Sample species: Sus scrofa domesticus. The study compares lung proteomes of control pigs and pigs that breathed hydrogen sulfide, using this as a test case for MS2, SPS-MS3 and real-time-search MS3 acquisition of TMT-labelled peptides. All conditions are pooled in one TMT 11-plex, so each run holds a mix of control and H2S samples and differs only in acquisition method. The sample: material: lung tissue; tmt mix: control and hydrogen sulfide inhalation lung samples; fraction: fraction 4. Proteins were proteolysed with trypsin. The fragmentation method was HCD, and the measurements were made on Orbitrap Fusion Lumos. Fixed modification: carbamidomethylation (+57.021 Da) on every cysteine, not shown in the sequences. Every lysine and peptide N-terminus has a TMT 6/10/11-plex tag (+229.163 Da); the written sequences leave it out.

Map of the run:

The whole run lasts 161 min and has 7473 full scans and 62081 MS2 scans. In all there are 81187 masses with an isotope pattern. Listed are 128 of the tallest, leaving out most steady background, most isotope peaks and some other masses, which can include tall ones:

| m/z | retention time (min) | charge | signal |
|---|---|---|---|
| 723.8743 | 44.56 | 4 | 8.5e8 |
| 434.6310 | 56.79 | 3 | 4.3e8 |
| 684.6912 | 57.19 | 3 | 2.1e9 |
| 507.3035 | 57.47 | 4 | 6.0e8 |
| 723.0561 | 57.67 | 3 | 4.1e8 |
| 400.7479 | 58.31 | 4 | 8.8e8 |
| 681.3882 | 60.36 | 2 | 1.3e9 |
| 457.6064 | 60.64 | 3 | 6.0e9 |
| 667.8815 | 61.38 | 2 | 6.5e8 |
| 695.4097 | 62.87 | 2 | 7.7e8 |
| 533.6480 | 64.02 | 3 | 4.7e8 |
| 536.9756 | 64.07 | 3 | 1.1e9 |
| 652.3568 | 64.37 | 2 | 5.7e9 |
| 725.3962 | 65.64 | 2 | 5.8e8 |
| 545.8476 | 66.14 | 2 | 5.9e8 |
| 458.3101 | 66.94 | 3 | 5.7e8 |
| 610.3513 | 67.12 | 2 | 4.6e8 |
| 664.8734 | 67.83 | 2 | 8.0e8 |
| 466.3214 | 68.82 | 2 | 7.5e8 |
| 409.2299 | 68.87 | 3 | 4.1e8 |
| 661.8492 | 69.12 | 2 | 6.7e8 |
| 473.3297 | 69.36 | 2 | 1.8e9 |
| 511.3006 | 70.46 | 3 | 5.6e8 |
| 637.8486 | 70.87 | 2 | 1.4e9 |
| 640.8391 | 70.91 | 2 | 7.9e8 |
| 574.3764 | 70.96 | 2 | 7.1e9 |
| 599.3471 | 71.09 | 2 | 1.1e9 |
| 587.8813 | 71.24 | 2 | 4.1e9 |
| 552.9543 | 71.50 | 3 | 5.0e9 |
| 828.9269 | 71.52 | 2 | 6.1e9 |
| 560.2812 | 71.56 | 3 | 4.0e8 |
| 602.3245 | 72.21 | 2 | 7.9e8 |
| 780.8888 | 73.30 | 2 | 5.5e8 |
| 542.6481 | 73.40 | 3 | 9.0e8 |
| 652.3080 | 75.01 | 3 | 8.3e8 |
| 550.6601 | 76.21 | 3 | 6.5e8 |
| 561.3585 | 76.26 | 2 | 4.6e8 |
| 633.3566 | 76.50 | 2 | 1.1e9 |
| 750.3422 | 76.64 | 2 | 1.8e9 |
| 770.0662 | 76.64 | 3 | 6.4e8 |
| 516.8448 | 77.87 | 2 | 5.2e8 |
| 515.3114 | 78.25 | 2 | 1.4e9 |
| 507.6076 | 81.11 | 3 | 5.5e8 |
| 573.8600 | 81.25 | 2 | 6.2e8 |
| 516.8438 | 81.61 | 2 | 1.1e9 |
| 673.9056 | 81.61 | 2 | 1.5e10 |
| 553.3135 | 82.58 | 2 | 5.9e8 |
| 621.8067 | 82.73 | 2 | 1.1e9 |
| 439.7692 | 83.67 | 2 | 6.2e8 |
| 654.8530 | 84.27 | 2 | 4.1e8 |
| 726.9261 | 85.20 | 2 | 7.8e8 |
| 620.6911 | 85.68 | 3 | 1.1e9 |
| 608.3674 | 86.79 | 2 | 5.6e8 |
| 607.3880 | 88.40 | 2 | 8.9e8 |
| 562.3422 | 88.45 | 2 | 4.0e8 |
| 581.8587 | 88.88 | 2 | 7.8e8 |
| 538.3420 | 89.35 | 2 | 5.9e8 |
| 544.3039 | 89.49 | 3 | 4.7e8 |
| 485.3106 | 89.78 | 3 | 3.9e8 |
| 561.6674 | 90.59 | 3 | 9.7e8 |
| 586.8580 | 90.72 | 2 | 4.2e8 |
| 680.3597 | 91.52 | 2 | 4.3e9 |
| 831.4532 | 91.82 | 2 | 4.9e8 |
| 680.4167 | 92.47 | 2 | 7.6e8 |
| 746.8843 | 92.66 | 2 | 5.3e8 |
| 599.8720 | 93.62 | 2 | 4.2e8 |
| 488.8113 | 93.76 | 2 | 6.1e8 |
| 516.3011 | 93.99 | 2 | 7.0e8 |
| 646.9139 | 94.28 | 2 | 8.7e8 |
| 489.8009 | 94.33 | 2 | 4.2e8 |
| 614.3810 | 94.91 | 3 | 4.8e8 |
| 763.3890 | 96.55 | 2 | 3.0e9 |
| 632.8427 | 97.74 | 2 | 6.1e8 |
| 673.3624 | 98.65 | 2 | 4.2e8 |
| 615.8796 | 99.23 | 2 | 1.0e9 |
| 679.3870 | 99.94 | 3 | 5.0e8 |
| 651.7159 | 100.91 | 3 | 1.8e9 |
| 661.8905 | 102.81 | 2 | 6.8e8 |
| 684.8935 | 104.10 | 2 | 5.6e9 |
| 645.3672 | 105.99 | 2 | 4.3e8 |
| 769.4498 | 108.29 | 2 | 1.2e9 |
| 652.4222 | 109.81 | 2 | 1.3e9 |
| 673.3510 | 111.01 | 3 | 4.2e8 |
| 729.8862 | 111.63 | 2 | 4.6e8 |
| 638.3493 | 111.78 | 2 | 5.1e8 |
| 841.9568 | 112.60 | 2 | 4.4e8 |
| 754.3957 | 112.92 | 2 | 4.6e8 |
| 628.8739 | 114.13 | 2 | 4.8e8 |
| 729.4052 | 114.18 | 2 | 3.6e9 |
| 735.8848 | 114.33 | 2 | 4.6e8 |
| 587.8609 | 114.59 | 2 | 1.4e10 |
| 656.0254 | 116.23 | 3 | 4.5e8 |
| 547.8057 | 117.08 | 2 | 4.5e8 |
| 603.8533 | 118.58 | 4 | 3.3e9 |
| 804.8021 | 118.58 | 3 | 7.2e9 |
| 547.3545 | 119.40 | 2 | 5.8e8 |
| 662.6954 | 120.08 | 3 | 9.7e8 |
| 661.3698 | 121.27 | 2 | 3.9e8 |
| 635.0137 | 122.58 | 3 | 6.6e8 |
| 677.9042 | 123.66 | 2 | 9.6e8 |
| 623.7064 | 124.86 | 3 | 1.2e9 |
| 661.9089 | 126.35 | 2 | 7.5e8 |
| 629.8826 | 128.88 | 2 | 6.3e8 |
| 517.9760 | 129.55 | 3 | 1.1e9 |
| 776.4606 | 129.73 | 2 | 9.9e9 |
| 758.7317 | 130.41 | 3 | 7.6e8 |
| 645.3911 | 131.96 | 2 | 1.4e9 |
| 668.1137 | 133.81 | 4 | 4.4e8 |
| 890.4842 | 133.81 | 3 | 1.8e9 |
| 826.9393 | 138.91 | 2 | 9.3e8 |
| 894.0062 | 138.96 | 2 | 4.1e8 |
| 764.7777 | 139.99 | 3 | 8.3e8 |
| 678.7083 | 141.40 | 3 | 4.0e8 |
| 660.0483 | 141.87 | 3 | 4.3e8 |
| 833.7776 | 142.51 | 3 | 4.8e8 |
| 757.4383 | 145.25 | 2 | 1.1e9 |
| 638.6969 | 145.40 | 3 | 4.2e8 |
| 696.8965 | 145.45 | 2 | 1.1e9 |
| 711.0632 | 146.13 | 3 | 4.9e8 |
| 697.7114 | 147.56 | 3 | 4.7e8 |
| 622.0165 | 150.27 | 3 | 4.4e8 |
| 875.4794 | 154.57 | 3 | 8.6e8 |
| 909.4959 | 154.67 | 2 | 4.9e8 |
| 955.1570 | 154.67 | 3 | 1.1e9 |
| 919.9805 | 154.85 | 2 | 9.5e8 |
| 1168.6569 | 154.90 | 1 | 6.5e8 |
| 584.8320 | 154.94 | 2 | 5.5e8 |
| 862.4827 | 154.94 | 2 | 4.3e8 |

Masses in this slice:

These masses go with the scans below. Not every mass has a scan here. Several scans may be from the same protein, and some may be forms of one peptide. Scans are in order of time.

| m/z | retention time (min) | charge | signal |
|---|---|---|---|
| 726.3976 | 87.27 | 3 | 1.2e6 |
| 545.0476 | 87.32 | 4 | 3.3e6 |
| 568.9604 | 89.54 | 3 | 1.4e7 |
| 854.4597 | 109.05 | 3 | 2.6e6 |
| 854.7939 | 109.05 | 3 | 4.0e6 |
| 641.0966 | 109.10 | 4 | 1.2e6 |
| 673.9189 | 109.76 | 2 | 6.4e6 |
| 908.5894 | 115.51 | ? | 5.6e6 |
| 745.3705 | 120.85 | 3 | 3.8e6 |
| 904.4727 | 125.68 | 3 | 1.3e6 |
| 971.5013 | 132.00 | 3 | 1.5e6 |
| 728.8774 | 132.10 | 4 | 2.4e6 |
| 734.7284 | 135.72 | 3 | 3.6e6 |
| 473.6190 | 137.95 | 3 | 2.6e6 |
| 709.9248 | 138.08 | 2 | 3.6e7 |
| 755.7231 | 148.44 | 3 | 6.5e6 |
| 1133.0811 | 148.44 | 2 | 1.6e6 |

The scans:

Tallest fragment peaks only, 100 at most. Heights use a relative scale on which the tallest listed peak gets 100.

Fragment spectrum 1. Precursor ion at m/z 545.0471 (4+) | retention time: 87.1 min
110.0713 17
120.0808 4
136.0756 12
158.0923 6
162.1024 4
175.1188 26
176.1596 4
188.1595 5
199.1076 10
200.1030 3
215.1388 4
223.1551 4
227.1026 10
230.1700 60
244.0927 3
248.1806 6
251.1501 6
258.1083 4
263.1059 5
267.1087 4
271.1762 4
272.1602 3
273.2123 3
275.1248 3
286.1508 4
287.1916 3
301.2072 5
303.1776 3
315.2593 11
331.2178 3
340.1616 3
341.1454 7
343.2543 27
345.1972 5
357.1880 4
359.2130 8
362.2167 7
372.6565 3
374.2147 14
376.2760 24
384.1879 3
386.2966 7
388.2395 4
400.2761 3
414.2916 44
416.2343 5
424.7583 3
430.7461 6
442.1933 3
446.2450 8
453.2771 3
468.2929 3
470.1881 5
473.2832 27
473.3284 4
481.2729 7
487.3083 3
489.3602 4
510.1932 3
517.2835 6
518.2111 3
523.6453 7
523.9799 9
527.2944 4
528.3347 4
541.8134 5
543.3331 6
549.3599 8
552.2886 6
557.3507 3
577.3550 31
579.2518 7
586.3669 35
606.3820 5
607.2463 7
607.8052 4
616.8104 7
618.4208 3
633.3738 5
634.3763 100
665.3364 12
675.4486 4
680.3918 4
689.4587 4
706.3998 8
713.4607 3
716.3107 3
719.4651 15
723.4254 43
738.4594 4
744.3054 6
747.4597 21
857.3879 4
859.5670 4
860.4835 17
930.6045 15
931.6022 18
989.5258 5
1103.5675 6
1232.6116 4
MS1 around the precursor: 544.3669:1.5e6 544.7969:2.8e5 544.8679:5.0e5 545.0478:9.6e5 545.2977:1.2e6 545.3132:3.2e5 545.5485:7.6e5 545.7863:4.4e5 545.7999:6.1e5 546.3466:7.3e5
Suggested sequence: LAYGITPENEHHLVAQR - almost certain, 99%
Ion assignments: 110.0713: H immonium; 136.0756: Y immonium; 158.0923: y(1)-NH3; 175.1188: y(1); 199.1076: internal TP; 200.1030: internal AQ; 215.1388: internal IT; 223.1551: internal HL-CO; 227.1026: internal PE; 230.1700: whole tag; 244.0927: internal EN; 251.1501: internal HL; 267.1087: internal EH; 272.1602: internal GIT; 275.1248: internal HH; 286.1508: y(2)-NH3; 303.1776: y(2); 315.2593: a(1); 341.1454: internal PEN; 343.2543: b(1); 357.1880: y(3)-NH3; 362.2167: y(6)^2; 374.2147: y(3); 386.2966: a(2); 414.2916: b(2); 430.7461: y(7)^2; 442.1933: internal TPEN; 470.1881: internal PENE; 473.2832: y(4); 510.1932: internal ENEH; 518.2111: internal NEHH; 549.3599: a(3); 552.2886: y(9)^2; 577.3550: b(3); 586.3669: y(5); 606.3820: a(4); 607.2463: internal PENEH; 607.8052: y(10)-H2O^2; 616.8104: y(10)^2; 634.3763: b(4); 665.3364: y(11)^2; 706.3998: y(6)-NH3; 719.4651: a(5); 723.4254: y(6); 744.3054: internal PENEHH; 747.4597: b(5); 860.4835: y(7); 989.5258: y(8); 1103.5675: y(9); 1232.6116: y(10)

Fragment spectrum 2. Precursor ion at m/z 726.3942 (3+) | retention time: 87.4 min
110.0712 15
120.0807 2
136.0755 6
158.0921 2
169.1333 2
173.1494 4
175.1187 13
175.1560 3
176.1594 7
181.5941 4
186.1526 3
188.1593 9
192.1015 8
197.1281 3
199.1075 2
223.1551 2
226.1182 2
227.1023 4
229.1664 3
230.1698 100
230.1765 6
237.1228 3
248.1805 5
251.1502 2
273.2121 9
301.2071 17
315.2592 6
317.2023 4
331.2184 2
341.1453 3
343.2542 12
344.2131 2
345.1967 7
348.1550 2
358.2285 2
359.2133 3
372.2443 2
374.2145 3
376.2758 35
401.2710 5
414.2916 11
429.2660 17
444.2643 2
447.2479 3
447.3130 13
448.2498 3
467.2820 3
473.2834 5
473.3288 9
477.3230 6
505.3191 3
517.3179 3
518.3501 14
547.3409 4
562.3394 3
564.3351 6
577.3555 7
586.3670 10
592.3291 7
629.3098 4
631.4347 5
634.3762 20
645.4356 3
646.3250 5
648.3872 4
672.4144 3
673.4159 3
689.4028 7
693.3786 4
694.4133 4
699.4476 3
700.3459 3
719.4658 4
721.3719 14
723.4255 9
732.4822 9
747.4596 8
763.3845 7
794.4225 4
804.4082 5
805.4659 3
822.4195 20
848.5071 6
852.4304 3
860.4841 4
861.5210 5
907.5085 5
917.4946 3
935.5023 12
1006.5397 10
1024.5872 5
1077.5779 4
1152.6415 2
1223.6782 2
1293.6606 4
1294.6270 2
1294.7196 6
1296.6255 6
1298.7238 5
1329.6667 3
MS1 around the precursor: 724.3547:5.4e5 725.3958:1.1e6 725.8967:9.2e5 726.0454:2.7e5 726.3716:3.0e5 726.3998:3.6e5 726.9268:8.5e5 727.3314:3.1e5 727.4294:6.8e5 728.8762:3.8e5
Same neutral mass as scan 1, in a different charge state and at about the same time. Recurring here: scan 1's b(4), b(5), y(1), y(3), y(4), y(5), y(6) and y(7).
Suggested sequence: LAYGITPENEHHLVAQR - almost certain, 99%
Ion assignments: 110.0712: H immonium; 136.0755: Y immonium; 158.0921: y(1)-NH3; 175.1187: y(1); 230.1698: whole tag; 315.2592: a(1); 341.1453: internal PEN; 343.2542: b(1); 374.2145: y(3); 414.2916: b(2); 473.2834: y(4); 577.3555: b(3); 586.3670: y(5); 634.3762: b(4); 719.4658: a(5); 723.4255: y(6); 747.4596: b(5); 848.5071: b(6); 860.4841: y(7); 1329.6667: y(11)

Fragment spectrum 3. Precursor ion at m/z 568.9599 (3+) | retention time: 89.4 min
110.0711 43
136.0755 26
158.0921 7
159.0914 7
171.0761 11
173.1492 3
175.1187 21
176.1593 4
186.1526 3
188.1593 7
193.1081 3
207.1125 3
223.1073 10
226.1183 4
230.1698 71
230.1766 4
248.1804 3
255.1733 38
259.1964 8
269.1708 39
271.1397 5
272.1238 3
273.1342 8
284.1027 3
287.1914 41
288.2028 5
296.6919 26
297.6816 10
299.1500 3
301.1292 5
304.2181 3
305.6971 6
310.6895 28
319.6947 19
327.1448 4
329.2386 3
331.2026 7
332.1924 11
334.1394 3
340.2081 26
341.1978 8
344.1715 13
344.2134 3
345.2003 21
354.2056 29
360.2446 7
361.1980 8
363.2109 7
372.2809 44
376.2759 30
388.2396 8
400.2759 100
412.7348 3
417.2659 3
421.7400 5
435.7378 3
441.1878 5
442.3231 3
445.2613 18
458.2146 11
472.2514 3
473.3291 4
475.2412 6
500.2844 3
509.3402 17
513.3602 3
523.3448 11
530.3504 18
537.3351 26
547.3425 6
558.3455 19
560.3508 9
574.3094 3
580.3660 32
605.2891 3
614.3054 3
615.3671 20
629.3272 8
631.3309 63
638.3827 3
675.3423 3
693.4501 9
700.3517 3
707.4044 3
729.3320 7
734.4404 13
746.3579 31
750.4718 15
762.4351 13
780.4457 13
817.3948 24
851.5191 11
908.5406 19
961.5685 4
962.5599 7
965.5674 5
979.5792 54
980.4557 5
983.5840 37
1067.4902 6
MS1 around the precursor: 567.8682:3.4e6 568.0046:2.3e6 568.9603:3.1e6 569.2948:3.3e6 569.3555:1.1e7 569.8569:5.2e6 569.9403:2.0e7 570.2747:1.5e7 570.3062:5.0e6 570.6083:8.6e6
Suggested sequence: unknown
A peptide near this m/z would explain some peaks: GTGLGFK/2 at m/z 569.36, with 376.2759: y(1); 388.2396: b(2); 445.2613: b(3); 523.3448: y(2); 558.3455: b(4); 580.3660: y(3); 615.3671: b(5); 693.4501: y(4); 750.4718: y(5); 762.4351: b(6); 851.5191: y(6)

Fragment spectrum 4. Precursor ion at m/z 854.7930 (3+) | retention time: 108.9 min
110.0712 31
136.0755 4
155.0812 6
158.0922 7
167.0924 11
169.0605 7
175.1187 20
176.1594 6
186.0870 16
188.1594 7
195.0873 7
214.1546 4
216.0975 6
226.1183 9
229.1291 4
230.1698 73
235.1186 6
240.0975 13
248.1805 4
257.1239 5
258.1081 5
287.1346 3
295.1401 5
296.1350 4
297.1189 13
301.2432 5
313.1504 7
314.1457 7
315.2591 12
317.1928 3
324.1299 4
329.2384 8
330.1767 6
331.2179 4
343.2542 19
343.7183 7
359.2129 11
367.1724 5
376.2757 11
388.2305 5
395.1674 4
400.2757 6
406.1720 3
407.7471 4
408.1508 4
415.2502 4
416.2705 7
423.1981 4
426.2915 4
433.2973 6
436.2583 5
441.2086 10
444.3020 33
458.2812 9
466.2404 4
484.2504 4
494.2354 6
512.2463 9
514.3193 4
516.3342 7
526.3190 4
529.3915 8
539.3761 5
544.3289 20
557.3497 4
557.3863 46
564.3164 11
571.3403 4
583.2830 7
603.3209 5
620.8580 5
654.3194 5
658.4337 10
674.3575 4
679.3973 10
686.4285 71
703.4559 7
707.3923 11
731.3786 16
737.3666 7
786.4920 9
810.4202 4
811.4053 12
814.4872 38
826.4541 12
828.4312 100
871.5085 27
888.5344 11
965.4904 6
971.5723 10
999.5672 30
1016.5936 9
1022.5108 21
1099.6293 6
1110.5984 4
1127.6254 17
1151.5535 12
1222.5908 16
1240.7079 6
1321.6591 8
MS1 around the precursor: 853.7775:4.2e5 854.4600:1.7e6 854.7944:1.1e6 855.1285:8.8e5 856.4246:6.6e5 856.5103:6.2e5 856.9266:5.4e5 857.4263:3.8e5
Suggested sequence: LTLEQGQQLVAEGHPGASQAAAR as its M+1 isotope - almost certain, 99%
Ion assignments: 110.0712: H immonium; 155.0812: internal PG; 158.0922: y(1)-NH3; 167.0924: internal GH-CO; 175.1187: y(1); 186.0870: internal QG; 195.0873: internal GH; 216.0975: internal SQ; 226.1183: internal PGA; 229.1291: y(2)-NH3; 230.1698: whole tag; 235.1186: internal HP; 240.0975: internal EQ-H2O; 257.1239: internal QQ; 258.1081: internal EQ; 287.1346: internal ASQ; 313.1504: internal PGAS; 314.1457: internal QGQ; 315.2591: a(1); 317.1928: y(3); 324.1299: internal EGH; 343.2542: b(1); 388.2305: y(4); 395.1674: internal AEGH; 426.2915: b(2)-H2O; 441.2086: internal PGASQ; 444.3020: b(2); 512.2463: internal PGASQA; 529.3915: a(3); 539.3761: b(3)-H2O; 557.3863: b(3); 603.3209: y(6); 658.4337: a(4); 674.3575: y(7); 686.4285: b(4); 731.3786: y(8); 786.4920: a(5); 810.4202: y(9)-H2O; 811.4053: y(9)-NH3; 814.4872: b(5); 828.4312: y(9); 871.5085: b(6); 965.4904: y(10); 971.5723: a(7); 999.5672: b(7); 1022.5108: y(11); 1099.6293: a(8); 1110.5984: b(8)-NH3; 1127.6254: b(8); 1151.5535: y(12); 1222.5908: y(13); 1240.7079: b(9); 1321.6591: y(14)

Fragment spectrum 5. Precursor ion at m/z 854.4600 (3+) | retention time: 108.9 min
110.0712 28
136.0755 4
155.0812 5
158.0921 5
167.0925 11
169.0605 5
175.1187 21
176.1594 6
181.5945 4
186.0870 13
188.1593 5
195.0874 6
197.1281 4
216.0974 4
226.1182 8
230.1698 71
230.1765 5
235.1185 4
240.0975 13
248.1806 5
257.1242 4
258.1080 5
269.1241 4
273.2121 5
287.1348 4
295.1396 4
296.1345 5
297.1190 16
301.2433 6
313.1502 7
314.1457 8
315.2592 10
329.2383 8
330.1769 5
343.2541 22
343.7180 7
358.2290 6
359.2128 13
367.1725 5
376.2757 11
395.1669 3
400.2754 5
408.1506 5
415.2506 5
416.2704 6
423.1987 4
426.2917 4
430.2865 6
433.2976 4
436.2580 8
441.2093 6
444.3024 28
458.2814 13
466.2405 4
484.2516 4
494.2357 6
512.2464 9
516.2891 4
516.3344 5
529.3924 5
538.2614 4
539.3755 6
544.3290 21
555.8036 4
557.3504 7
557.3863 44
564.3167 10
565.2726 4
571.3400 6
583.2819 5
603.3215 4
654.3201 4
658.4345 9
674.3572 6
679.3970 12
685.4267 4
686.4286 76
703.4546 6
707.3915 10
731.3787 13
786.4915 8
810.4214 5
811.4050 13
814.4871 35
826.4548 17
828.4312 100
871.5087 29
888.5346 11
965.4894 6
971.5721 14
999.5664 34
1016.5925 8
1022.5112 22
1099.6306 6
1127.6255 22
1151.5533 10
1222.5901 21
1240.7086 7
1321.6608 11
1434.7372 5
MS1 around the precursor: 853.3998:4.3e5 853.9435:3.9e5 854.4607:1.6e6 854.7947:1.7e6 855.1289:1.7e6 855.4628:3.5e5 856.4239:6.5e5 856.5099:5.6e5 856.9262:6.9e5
Suggested sequence: LTLEQGQQLVAEGHPGASQAAAR - almost certain, 99%
Ion assignments: 110.0712: H immonium; 155.0812: internal PG; 158.0921: y(1)-NH3; 167.0925: internal GH-CO; 175.1187: y(1); 186.0870: internal QG; 195.0874: internal GH; 216.0974: internal SQ; 226.1182: internal PGA; 230.1698: whole tag; 235.1185: internal HP; 240.0975: internal EQ-H2O; 257.1242: internal QQ; 258.1080: internal EQ; 269.1241: internal ASQ-H2O; 287.1348: internal ASQ; 313.1502: internal PGAS; 314.1457: internal QGQ; 315.2592: a(1); 343.2541: b(1); 395.1669: internal AEGH; 426.2917: b(2)-H2O; 441.2093: internal PGASQ; 444.3024: b(2); 512.2464: internal PGASQA; 516.2891: y(5); 529.3924: a(3); 539.3755: b(3)-H2O; 557.3863: b(3); 603.3215: y(6); 658.4345: a(4); 674.3572: y(7); 686.4286: b(4); 731.3787: y(8); 786.4915: a(5); 810.4214: y(9)-H2O; 811.4050: y(9)-NH3; 814.4871: b(5); 828.4312: y(9); 871.5087: b(6); 965.4894: y(10); 971.5721: a(7); 999.5664: b(7); 1022.5112: y(11); 1099.6306: a(8); 1127.6255: b(8); 1151.5533: y(12); 1222.5901: y(13); 1240.7086: b(9); 1321.6608: y(14); 1434.7372: y(15)

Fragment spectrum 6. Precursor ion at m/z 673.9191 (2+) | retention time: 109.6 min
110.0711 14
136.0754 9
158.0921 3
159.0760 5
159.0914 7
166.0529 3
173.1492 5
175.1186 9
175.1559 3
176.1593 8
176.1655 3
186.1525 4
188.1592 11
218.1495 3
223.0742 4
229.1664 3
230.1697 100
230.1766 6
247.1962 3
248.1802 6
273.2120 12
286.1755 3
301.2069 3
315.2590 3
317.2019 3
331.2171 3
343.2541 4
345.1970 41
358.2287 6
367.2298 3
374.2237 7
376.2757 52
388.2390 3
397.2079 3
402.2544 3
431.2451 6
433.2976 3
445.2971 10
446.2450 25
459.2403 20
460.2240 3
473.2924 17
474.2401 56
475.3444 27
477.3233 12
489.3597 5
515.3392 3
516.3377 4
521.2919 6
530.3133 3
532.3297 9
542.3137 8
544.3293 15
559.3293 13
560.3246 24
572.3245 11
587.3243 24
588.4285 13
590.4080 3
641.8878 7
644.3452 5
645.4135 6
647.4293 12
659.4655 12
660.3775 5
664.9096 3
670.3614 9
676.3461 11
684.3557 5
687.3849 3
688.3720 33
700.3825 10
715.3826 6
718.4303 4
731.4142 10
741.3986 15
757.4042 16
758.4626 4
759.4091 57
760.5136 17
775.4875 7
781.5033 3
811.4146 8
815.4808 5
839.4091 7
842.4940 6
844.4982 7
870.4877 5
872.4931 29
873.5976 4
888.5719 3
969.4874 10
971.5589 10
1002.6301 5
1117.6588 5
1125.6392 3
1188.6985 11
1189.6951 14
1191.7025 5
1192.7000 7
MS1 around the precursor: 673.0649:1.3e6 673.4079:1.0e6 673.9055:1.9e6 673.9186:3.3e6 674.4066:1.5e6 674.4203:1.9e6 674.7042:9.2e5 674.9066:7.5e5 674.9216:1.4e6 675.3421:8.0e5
Suggested sequence: DEITAIVK - almost certain, 99%
Ion assignments: 230.1697: whole tag; 286.1755: internal ITA; 317.2019: a(1); 345.1970: b(1); 376.2757: y(1); 446.2450: a(2); 474.2401: b(2); 475.3444: y(2); 559.3293: a(3); 587.3243: b(3); 588.4285: y(3); 659.4655: y(4); 660.3775: a(4); 664.9096: prec-H2O^2; 670.3614: b(4)-H2O; 688.3720: b(4); 731.4142: a(5); 741.3986: b(5)-H2O; 759.4091: b(5); 760.5136: y(5); 844.4982: a(6); 872.4931: b(6); 873.5976: y(6); 971.5589: b(7)

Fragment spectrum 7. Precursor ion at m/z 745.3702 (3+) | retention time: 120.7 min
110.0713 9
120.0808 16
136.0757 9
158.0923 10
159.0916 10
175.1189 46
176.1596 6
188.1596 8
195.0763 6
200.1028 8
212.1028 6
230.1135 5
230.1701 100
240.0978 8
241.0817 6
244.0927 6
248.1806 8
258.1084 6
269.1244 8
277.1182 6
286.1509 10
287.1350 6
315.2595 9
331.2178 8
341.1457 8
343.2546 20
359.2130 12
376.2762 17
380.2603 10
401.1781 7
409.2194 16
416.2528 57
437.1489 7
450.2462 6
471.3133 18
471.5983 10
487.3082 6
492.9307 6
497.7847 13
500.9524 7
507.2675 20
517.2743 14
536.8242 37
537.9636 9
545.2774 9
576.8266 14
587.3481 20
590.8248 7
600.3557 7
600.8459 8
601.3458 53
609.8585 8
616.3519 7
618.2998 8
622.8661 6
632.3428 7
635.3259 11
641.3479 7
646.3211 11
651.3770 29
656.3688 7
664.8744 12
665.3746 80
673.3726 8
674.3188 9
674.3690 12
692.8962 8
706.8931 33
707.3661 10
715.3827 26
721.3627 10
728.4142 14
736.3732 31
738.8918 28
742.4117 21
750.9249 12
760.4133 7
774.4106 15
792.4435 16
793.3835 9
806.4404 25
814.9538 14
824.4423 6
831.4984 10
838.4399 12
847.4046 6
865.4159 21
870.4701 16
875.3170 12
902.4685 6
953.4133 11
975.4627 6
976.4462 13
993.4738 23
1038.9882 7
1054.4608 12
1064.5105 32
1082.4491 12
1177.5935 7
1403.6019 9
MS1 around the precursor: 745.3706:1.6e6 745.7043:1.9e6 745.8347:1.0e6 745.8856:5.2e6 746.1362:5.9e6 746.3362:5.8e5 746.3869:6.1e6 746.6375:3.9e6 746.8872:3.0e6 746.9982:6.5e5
Suggested sequence: EKDYWTCFEVNER - almost certain, 99%
Ion assignments: 120.0808: F immonium; 136.0757: Y immonium; 158.0923: y(1)-NH3; 159.0916: W immonium; 175.1189: y(1); 230.1701: whole tag; 286.1509: y(2)-H2O; 287.1350: y(2)-NH3; 331.2178: a(1); 359.2130: b(1); 401.1781: y(3)-NH3; 416.2528: b(3)^2; 437.1489: internal CFE; 497.7847: b(4)^2; 517.2743: y(4); 590.8248: b(5)^2; 632.3428: b(6)-H2O^2; 641.3479: b(6)^2; 646.3211: y(5); 721.3627: b(7)^2; 793.3835: y(6); 831.4984: b(3); 953.4133: y(7); 1054.4608: y(8); 1403.6019: y(10)
Probably co-isolated: LQEDKEQM[Oxidation]AQQLAQETQGFQR/4 at m/z 745.89, with 450.2462: y(3); 471.3133: b(2); 507.2675: y(4); 600.3557: b(3); 635.3259: y(5); 715.3827: b(4); 736.3732: y(6); 865.4159: y(7); 993.4738: y(8); 1064.5105: y(9); 1177.5935: y(10)

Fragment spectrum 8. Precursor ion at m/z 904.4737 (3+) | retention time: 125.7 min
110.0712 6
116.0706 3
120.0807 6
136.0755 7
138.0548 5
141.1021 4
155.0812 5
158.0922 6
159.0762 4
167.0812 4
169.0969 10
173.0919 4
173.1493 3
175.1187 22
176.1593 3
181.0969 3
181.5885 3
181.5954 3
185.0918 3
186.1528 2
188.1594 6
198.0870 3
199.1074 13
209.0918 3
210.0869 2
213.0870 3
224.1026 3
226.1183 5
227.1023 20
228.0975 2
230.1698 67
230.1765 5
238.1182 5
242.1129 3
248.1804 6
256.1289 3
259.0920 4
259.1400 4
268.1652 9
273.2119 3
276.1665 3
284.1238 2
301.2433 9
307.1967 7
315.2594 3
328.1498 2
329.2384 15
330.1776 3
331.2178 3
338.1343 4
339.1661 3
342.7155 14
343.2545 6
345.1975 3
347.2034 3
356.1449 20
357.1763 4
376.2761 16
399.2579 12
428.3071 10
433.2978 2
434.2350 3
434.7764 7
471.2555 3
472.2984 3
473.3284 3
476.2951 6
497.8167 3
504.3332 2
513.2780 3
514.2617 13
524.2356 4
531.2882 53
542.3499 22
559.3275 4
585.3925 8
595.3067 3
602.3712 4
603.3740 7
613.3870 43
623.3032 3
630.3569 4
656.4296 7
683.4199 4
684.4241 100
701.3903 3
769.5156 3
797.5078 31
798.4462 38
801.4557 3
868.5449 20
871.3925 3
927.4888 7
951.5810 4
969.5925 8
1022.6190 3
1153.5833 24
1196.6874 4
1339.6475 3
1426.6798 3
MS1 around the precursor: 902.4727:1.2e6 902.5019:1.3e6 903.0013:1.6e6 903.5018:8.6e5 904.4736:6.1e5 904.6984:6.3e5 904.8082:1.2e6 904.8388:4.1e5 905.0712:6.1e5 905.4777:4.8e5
Suggested sequence: VVNAAIATASSASGEPEEPAVPSATR - almost certain, 99%
Ion assignments: 141.1021: internal PA-CO; 155.0812: internal AT-H2O; 158.0922: y(1)-NH3; 159.0762: internal AS; 167.0812: internal PS-H2O; 169.0969: internal PA; 173.0919: internal AT; 175.1187: y(1); 185.0918: internal PS; 199.1074: internal EP-CO; 209.0918: internal EP-H2O; 227.1023: internal EP; 230.1698: whole tag; 238.1182: internal PSA-H2O; 256.1289: internal PSA; 259.0920: internal EE; 259.1400: y(2)-NH3; 268.1652: internal PAV; 276.1665: y(2); 284.1238: internal GEP; 301.2433: a(1); 329.2384: b(1); 330.1776: y(3)-NH3; 338.1343: internal EPE-H2O; 347.2034: y(3); 356.1449: internal EPE; 357.1763: internal PSAT; 428.3071: b(2); 434.2350: y(4); 513.2780: y(5)-H2O; 514.2617: y(5)-NH3; 524.2356: internal PEEPA; 531.2882: y(5); 542.3499: b(3); 585.3925: a(4); 613.3870: b(4); 623.3032: internal PEEPAV; 630.3569: y(6); 656.4296: a(5); 684.4241: b(5); 701.3903: y(7); 769.5156: a(6); 797.5078: b(6); 798.4462: y(8); 868.5449: b(7); 927.4888: y(9); 951.5810: b(8)-H2O; 969.5925: b(8); 1022.6190: b(9)-H2O; 1153.5833: y(11); 1196.6874: b(11)-H2O; 1339.6475: y(13); 1426.6798: y(14)

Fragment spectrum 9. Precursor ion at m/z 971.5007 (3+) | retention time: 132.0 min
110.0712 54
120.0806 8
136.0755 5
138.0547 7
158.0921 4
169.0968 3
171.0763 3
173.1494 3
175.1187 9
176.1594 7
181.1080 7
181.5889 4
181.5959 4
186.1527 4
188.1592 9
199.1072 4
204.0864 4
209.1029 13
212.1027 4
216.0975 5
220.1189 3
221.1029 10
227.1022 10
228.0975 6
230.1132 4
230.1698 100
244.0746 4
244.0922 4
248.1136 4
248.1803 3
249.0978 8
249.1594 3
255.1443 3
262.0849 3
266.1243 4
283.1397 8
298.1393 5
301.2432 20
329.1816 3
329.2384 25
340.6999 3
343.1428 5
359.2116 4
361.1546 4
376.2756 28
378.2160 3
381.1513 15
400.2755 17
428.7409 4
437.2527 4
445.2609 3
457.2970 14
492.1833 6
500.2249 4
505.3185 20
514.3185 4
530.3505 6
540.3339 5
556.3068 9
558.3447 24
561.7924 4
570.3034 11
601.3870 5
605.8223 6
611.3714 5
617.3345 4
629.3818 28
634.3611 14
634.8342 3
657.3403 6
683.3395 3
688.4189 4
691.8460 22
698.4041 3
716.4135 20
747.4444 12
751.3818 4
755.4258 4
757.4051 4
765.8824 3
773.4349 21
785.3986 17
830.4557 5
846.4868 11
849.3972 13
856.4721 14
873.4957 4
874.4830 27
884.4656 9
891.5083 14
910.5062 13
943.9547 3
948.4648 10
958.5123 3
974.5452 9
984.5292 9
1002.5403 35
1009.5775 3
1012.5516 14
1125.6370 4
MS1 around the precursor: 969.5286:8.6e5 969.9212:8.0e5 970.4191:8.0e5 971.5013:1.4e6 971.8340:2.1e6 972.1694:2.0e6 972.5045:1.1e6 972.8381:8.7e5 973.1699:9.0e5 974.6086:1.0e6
Suggested sequence: VAGTASGTQHAGDFICTVYLEEK - almost certain, 99%
Ion assignments: 110.0712: H immonium; 120.0806: F immonium; 136.0755: Y immonium; 181.1080: internal HA-CO; 209.1029: internal HA; 212.1027: internal TQ-H2O; 216.0975: internal ASG; 230.1132: internal TQ; 230.1698: whole tag; 244.0746: internal CT-H2O; 244.0922: internal AGD; 262.0849: internal CT; 266.1243: internal QH; 301.2432: a(1); 329.2384: b(1); 343.1428: internal CTV-H2O; 361.1546: internal CTV; 376.2756: y(1); 381.1513: internal HAGD; 400.2755: b(2); 457.2970: b(3); 505.3185: y(2); 530.3505: a(4); 540.3339: b(4)-H2O; 558.3447: b(4); 561.7924: b(10)-NH3^2; 570.3034: b(10)^2; 601.3870: a(5); 605.8223: b(11)^2; 611.3714: b(5)-H2O; 617.3345: y(3)-NH3; 629.3818: b(5); 634.3611: y(3); 683.3395: b(13)-NH3^2; 688.4189: a(6); 691.8460: b(13)^2; 698.4041: b(6)-H2O; 716.4135: b(6); 747.4444: y(4); 755.4258: b(7)-H2O; 773.4349: b(7); 846.4868: a(8); 856.4721: b(8)-H2O; 874.4830: b(8); 910.5062: y(5); 943.9547: b(17)-NH3^2; 974.5452: a(9); 984.5292: b(9)-H2O; 1002.5403: b(9); 1009.5775: y(6)

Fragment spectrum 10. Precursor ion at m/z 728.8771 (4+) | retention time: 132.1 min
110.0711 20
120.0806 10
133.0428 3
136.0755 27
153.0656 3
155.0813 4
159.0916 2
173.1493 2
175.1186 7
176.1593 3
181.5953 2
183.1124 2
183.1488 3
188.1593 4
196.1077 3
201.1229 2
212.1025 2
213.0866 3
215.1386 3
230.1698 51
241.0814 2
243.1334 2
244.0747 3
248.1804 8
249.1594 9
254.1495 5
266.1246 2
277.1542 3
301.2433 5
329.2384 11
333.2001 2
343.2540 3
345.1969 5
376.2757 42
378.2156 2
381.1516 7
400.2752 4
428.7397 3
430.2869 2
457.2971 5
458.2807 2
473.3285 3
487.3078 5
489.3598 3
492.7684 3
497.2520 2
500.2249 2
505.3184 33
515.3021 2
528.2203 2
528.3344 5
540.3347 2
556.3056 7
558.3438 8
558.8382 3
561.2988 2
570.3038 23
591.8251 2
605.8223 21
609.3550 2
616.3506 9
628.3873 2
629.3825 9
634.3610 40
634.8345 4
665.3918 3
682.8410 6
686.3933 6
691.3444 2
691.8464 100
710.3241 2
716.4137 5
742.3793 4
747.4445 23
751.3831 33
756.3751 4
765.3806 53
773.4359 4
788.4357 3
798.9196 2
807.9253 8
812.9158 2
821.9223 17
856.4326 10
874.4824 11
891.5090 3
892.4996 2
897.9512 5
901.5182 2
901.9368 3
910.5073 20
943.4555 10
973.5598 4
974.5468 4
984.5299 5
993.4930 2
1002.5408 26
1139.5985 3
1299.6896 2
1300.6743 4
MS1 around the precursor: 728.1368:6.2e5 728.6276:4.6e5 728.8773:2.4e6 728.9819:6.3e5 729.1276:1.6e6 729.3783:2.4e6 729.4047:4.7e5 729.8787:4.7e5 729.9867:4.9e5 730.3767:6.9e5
The same neutral mass as scan 9, in a different charge state and at about the same time. The peaks in common include that scan's b(10)^2, b(11)^2, b(13)^2, y(1), y(2), y(3), y(4) and y(5).
Suggested sequence: VAGTASGTQHAGDFICTVYLEEK - almost certain, 99%
Ion assignments: 110.0711: H immonium; 120.0806: F immonium; 133.0428: C(cam) immonium; 136.0755: Y immonium; 183.1124: internal TV-H2O; 201.1229: internal TV; 215.1386: internal LE-CO; 230.1698: whole tag; 243.1334: internal LE; 249.1594: internal YL-CO; 266.1246: internal QH; 277.1542: internal YL; 301.2433: a(1); 329.2384: b(1); 376.2757: y(1); 381.1516: internal HAGD; 400.2752: b(2); 457.2971: b(3); 487.3078: y(2)-H2O; 505.3184: y(2); 540.3347: b(4)-H2O; 558.3438: b(4); 561.2988: b(10)-H2O^2; 570.3038: b(10)^2; 605.8223: b(11)^2; 616.3506: y(3)-H2O; 629.3825: b(5); 634.3610: y(3); 682.8410: b(13)-H2O^2; 691.8464: b(13)^2; 716.4137: b(6); 747.4445: y(4); 756.3751: b(14)-H2O^2; 765.3806: b(14)^2; 773.4359: b(7); 812.9158: b(15)-H2O^2; 821.9223: b(15)^2; 874.4824: b(8); 892.4996: y(5)-H2O; 901.9368: b(16)^2; 910.5073: y(5); 943.4555: b(17)-H2O^2; 974.5468: a(9); 984.5299: b(9)-H2O; 1002.5408: b(9); 1139.5985: b(10)

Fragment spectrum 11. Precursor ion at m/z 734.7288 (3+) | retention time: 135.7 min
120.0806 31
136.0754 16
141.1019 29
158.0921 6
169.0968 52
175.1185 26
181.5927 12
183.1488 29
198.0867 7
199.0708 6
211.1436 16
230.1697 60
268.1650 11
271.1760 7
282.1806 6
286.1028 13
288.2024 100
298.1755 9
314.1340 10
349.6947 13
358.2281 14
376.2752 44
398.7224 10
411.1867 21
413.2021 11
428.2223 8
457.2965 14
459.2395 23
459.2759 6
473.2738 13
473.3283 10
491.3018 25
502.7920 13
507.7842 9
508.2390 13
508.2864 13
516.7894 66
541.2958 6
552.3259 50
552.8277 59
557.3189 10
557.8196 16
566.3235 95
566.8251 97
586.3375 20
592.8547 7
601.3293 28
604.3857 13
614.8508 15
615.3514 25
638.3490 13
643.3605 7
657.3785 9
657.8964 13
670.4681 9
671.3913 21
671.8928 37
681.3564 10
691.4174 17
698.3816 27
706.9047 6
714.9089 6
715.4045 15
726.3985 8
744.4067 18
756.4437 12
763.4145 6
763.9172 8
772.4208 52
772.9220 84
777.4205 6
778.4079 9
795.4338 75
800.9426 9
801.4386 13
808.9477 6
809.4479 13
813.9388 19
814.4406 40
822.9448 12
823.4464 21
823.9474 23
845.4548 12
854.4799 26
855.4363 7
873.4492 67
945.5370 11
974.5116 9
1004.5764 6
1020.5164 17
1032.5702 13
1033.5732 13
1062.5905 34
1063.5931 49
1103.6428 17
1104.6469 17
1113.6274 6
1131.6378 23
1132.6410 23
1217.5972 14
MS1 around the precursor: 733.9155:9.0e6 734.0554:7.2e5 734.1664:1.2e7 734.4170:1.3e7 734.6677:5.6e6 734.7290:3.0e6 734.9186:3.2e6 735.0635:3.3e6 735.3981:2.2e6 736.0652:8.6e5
Suggested sequence: QVEGTEFQSIYSLDK - almost certain, 99%
Ion assignments: 120.0806: F immonium; 136.0754: Y immonium; 230.1697: whole tag; 358.2281: b(1); 376.2752: y(1); 457.2965: b(2); 491.3018: y(2); 586.3375: b(3); 604.3857: y(3); 643.3605: b(4); 691.4174: y(4); 726.3985: b(5)-H2O; 744.4067: b(5); 845.4548: a(6); 854.4799: y(5); 855.4363: b(6)-H2O; 873.4492: b(6); 1020.5164: b(7); 1217.5972: b(9)-H2O

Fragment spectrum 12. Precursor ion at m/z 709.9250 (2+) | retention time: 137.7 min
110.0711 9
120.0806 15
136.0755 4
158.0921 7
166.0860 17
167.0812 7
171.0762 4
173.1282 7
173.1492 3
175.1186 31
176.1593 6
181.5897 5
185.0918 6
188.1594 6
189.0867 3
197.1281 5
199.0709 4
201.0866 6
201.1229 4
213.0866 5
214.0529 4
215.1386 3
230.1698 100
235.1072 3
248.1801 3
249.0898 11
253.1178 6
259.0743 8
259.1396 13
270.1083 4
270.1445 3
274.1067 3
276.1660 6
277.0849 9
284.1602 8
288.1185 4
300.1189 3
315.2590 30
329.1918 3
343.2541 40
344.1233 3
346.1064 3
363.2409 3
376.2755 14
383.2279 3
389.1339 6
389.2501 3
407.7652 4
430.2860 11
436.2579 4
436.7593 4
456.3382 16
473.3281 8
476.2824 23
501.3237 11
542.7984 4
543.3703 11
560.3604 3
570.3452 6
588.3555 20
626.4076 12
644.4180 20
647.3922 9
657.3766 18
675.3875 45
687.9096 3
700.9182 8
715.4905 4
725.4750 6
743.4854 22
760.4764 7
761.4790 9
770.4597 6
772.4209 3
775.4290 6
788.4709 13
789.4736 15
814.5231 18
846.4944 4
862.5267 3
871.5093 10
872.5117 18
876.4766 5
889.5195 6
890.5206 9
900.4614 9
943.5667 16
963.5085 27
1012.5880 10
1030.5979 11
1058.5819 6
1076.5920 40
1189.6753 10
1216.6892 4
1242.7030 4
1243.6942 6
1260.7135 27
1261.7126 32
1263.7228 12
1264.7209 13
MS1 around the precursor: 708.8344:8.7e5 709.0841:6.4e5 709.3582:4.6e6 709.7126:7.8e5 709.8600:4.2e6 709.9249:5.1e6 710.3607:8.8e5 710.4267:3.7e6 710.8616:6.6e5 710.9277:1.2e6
Suggested sequence: ILSTVAESITR - almost certain, 99%
Ion assignments: 158.0921: y(1)-NH3; 175.1186: y(1); 230.1698: whole tag; 259.1396: y(2)-NH3; 270.1083: internal AES-H2O; 276.1660: y(2); 288.1185: internal AES; 315.2590: a(1); 343.2541: b(1); 389.2501: y(3); 456.3382: b(2); 476.2824: y(4); 543.3703: b(3); 626.4076: b(4)-H2O; 644.4180: b(4); 700.9182: prec-H2O^2; 715.4905: a(5); 725.4750: b(5)-H2O; 743.4854: b(5); 775.4290: y(7); 814.5231: b(6); 876.4766: y(8); 943.5667: b(7); 963.5085: y(9); 1012.5880: b(8)-H2O; 1030.5979: b(8); 1058.5819: y(10)-H2O; 1076.5920: y(10)

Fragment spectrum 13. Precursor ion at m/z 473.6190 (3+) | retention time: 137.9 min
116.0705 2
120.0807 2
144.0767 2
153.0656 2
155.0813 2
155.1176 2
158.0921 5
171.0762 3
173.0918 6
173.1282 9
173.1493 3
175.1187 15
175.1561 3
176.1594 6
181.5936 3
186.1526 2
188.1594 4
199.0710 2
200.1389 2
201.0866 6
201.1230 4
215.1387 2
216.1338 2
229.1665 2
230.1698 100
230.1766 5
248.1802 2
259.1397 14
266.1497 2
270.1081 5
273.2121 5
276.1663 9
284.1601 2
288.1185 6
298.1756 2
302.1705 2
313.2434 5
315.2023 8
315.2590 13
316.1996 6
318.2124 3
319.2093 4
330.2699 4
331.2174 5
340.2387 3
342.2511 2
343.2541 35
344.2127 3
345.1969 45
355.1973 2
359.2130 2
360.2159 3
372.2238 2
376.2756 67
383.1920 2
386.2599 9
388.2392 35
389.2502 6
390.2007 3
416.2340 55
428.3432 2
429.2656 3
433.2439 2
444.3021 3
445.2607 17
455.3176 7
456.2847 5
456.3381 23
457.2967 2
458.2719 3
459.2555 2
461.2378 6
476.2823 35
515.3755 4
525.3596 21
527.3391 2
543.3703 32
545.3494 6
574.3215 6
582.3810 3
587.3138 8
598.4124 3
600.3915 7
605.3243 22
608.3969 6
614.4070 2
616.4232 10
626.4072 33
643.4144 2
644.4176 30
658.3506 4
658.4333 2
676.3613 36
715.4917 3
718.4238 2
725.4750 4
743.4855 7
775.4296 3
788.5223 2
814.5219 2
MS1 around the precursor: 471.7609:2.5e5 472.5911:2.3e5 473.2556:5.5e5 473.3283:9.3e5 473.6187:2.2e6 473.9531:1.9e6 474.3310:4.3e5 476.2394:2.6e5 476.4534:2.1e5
The same neutral mass as scan 12, in a different charge state and at about the same time. Recurring here: that scan's b(4), b(5), b(6), y(1), y(2), y(3), y(4) and y(7).
Suggested sequence: ILSTVAESITR - almost certain, 99%
Ion assignments: 158.0921: y(1)-NH3; 175.1187: y(1); 230.1698: whole tag; 259.1397: y(2)-NH3; 270.1081: internal AES-H2O; 276.1663: y(2); 284.1601: internal LST-H2O; 288.1185: internal AES; 302.1705: internal LST; 315.2590: a(1); 343.2541: b(1); 372.2238: y(3)-NH3; 389.2502: y(3); 428.3432: a(2); 456.3381: b(2); 458.2719: y(4)-H2O; 459.2555: y(4)-NH3; 476.2823: y(4); 515.3755: a(3); 525.3596: b(3)-H2O; 543.3703: b(3); 587.3138: y(5)-H2O; 605.3243: y(5); 616.4232: a(4); 626.4072: b(4)-H2O; 644.4176: b(4); 658.3506: y(6)-H2O; 676.3613: y(6); 715.4917: a(5); 725.4750: b(5)-H2O; 743.4855: b(5); 775.4296: y(7); 814.5219: b(6)

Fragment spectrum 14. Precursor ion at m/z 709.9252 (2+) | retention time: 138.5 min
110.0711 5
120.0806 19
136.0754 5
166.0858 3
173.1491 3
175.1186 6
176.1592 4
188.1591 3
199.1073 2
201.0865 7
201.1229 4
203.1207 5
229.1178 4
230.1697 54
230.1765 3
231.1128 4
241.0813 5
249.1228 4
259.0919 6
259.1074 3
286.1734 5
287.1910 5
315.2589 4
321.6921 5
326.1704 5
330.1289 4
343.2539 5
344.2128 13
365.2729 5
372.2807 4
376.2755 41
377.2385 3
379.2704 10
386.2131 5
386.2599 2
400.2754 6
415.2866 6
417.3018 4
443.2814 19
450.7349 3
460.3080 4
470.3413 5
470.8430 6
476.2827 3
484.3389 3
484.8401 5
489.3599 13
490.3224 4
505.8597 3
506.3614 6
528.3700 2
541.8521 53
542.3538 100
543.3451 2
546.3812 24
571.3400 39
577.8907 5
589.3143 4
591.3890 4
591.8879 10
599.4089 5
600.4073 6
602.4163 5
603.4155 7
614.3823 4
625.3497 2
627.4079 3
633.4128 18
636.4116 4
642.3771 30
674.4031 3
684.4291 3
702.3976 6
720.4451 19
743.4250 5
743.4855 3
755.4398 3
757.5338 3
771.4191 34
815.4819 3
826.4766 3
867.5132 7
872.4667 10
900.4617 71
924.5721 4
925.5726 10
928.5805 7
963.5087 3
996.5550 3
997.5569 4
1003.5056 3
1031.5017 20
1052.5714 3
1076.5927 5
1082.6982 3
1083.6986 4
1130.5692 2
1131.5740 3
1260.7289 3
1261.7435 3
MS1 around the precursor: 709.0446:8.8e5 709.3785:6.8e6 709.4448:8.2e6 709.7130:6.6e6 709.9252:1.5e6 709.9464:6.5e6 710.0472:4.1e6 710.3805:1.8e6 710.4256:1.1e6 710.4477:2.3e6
The same precursor as scan 12. The peaks in common include that scan's b(1), b(5), y(1), y(4), y(9) and y(10).
Suggested sequence: ILSTVAESITR - more likely than not, 65%
Ion assignments: 175.1186: y(1); 230.1697: whole tag; 315.2589: a(1); 343.2539: b(1); 476.2827: y(4); 743.4855: b(5); 963.5087: y(9); 1076.5927: y(10)
Probably co-isolated: NVQAEEMVEFSSGLK/3 at m/z 709.38, with 376.2755: y(1); 443.2814: b(2); 489.3599: y(2); 546.3812: y(3); 571.3400: b(3); 633.4128: y(4); 642.3771: b(4); 720.4451: y(5); 771.4191: b(5); 867.5132: y(6); 900.4617: b(6); 996.5550: y(7); 1031.5017: b(7); 1130.5692: b(8)

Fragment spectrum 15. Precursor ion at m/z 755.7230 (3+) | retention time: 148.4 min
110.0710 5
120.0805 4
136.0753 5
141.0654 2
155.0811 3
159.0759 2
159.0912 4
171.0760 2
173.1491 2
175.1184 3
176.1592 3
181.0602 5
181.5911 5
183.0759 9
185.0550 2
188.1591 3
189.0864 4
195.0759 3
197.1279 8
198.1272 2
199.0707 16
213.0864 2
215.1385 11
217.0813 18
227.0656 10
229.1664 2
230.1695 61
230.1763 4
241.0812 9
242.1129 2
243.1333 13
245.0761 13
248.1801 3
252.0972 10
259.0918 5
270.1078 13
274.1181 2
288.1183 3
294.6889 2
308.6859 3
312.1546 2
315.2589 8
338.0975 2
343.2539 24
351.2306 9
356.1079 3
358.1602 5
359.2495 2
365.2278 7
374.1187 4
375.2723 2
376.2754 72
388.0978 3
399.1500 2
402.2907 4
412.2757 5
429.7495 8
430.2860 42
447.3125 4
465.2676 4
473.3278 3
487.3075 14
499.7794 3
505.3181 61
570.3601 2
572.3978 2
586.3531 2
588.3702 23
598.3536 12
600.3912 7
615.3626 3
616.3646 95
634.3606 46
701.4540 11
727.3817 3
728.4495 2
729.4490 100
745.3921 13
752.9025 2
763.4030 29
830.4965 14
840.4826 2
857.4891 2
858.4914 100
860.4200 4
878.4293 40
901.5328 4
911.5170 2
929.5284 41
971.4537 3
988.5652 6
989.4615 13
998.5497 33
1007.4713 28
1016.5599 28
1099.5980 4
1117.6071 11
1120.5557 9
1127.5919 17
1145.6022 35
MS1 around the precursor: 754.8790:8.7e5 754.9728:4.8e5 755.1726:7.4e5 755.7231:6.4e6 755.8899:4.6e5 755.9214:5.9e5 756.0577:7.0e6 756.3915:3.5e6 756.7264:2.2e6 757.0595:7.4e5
Suggested sequence: LSWLEASEIEDEEEK - almost certain, 99%
Ion assignments: 141.0654: internal AS-H2O; 159.0759: internal AS; 159.0912: W immonium; 189.0864: internal SE-CO; 199.0707: internal SE-H2O; 215.1385: internal LE-CO; 217.0813: internal SE; 227.0656: internal ED-H2O; 230.1695: whole tag; 241.0812: internal EE-H2O; 243.1333: internal LE; 245.0761: internal ED; 259.0918: internal EE; 270.1078: internal EAS-H2O; 274.1181: internal SW; 288.1183: internal EAS; 315.2589: a(1); 343.2539: b(1); 356.1079: internal EDE-H2O; 358.1602: internal IED; 359.2495: y(1)-NH3; 374.1187: internal EDE; 376.2754: y(1); 402.2907: a(2); 412.2757: b(2)-H2O; 430.2860: b(2); 487.3075: y(2)-H2O; 505.3181: y(2); 588.3702: a(3); 598.3536: b(3)-H2O; 616.3646: b(3); 634.3606: y(3); 701.4540: a(4); 729.4490: b(4); 745.3921: y(4)-H2O; 763.4030: y(4); 830.4965: a(5); 840.4826: b(5)-H2O; 858.4914: b(5); 860.4200: y(5)-H2O; 878.4293: y(5); 901.5328: a(6); 911.5170: b(6)-H2O; 929.5284: b(6); 988.5652: a(7); 989.4615: y(6)-H2O; 998.5497: b(7)-H2O; 1007.4713: y(6); 1016.5599: b(7); 1117.6071: a(8); 1120.5557: y(7); 1127.5919: b(8)-H2O; 1145.6022: b(8)

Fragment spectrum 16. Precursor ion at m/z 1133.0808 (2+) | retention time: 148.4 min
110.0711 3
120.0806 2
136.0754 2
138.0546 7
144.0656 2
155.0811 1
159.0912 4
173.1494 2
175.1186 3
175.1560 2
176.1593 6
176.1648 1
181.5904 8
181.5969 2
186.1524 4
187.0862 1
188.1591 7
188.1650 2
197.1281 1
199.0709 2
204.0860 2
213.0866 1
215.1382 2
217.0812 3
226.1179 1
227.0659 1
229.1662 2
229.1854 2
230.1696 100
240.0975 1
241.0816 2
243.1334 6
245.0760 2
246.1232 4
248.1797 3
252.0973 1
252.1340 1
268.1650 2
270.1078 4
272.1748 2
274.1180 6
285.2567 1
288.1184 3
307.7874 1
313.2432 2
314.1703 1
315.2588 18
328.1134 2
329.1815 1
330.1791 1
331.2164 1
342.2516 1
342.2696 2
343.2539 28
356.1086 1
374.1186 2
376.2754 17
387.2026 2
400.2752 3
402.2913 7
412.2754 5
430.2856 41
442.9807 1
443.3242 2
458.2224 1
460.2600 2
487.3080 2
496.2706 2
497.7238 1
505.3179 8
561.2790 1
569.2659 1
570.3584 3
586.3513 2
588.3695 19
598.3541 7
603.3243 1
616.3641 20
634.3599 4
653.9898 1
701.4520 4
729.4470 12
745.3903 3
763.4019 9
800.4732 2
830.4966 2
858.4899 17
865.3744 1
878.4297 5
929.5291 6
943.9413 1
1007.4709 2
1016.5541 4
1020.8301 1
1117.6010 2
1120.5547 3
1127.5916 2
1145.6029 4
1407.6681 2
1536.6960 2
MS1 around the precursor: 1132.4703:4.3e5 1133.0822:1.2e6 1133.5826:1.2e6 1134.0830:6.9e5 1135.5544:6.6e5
Same neutral mass as scan 15, in a different charge state and at about the same time. Recurring here: that scan's b(8), y(1), y(2), y(3), y(4), y(5), y(6) and y(7).
Suggested sequence: LSWLEASEIEDEEEK - almost certain, 99%
Ion assignments: 159.0912: W immonium; 199.0709: internal SE-H2O; 215.1382: internal LE-CO; 217.0812: internal SE; 227.0659: internal ED-H2O; 230.1696: whole tag; 243.1334: internal LE; 245.0760: internal ED; 246.1232: internal SW-CO; 270.1078: internal EAS-H2O; 274.1180: internal SW; 288.1184: internal EAS; 314.1703: internal LEA; 315.2588: a(1); 343.2539: b(1); 356.1086: internal EDE-H2O; 374.1186: internal EDE; 376.2754: y(1); 387.2026: internal SWL; 402.2913: a(2); 412.2754: b(2)-H2O; 430.2856: b(2); 487.3080: y(2)-H2O; 505.3179: y(2); 588.3695: a(3); 598.3541: b(3)-H2O; 616.3641: b(3); 634.3599: y(3); 701.4520: a(4); 729.4470: b(4); 745.3903: y(4)-H2O; 763.4019: y(4); 830.4966: a(5); 858.4899: b(5); 878.4297: y(5); 929.5291: b(6); 1007.4709: y(6); 1016.5541: b(7); 1117.6010: a(8); 1120.5547: y(7); 1127.5916: b(8)-H2O; 1145.6029: b(8); 1407.6681: y(10); 1536.6960: y(11)

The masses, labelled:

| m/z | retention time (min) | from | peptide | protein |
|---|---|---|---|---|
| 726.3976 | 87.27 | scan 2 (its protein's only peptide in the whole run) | LAYGITPENEHHLVAQR | SLC6A2 (rests on one peptide) |
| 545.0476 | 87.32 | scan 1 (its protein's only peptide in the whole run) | LAYGITPENEHHLVAQR | SLC6A2 (rests on one peptide) |
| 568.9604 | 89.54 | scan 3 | no label | - |
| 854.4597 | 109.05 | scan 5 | LTLEQGQQLVAEGHPGASQAAAR | Spectrin beta chain (A0A480KYX6) |
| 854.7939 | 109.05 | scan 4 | LTLEQGQQLVAEGHPGASQAAAR as its M+1 isotope | Spectrin beta chain (A0A480KYX6) |
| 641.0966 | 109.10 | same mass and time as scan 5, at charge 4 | LTLEQGQQLVAEGHPGASQAAAR | Spectrin beta chain (A0A480KYX6) |
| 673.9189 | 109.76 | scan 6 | DEITAIVK | Arf-GAP with Rho-GAP domain, ANK repeat and PH domain-containing protein 1 (A0A8D0QP48) |
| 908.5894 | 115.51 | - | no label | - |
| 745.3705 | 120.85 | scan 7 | EKDYWTCFEVNER | Arf-GAP with Rho-GAP domain, ANK repeat and PH domain-containing protein 1 (A0A8D0QP48) |
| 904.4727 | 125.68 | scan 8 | VVNAAIATASSASGEPEEPAVPSATR | Spectrin beta chain (A0A480KYX6) |
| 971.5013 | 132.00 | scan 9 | VAGTASGTQHAGDFICTVYLEEK | Arf-GAP with Rho-GAP domain, ANK repeat and PH domain-containing protein 1 (A0A8D0QP48) |
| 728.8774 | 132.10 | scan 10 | VAGTASGTQHAGDFICTVYLEEK | Arf-GAP with Rho-GAP domain, ANK repeat and PH domain-containing protein 1 (A0A8D0QP48) |
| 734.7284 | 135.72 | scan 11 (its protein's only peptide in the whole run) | QVEGTEFQSIYSLDK | Large ribosomal subunit protein mL62 (W5IDC0) (rests on one peptide) |
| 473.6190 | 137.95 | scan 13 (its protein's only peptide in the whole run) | ILSTVAESITR | ENTPD1 (rests on one peptide) |
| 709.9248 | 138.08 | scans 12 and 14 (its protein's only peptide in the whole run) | ILSTVAESITR | ENTPD1 (rests on one peptide) |
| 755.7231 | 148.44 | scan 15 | LSWLEASEIEDEEEK | Arf-GAP with Rho-GAP domain, ANK repeat and PH domain-containing protein 1 (A0A8D0QP48) |
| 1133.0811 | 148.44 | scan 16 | LSWLEASEIEDEEEK | Arf-GAP with Rho-GAP domain, ANK repeat and PH domain-containing protein 1 (A0A8D0QP48) |

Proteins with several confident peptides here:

- Scans 4, 5 and 8: 2 peptides of Spectrin beta chain (A0A480KYX6). These scans cover residues 699-721 and 2322-2347 of its 2390 residues.
- Scans 6, 7, 9, 10, 15 and 16: 4 peptides of Arf-GAP with Rho-GAP domain, ANK repeat and PH domain-containing protein 1 (A0A8D0QP48). These scans cover residues 1185-1199, 1287-1294, 1297-1319 and 1352-1364 of its 1575 residues.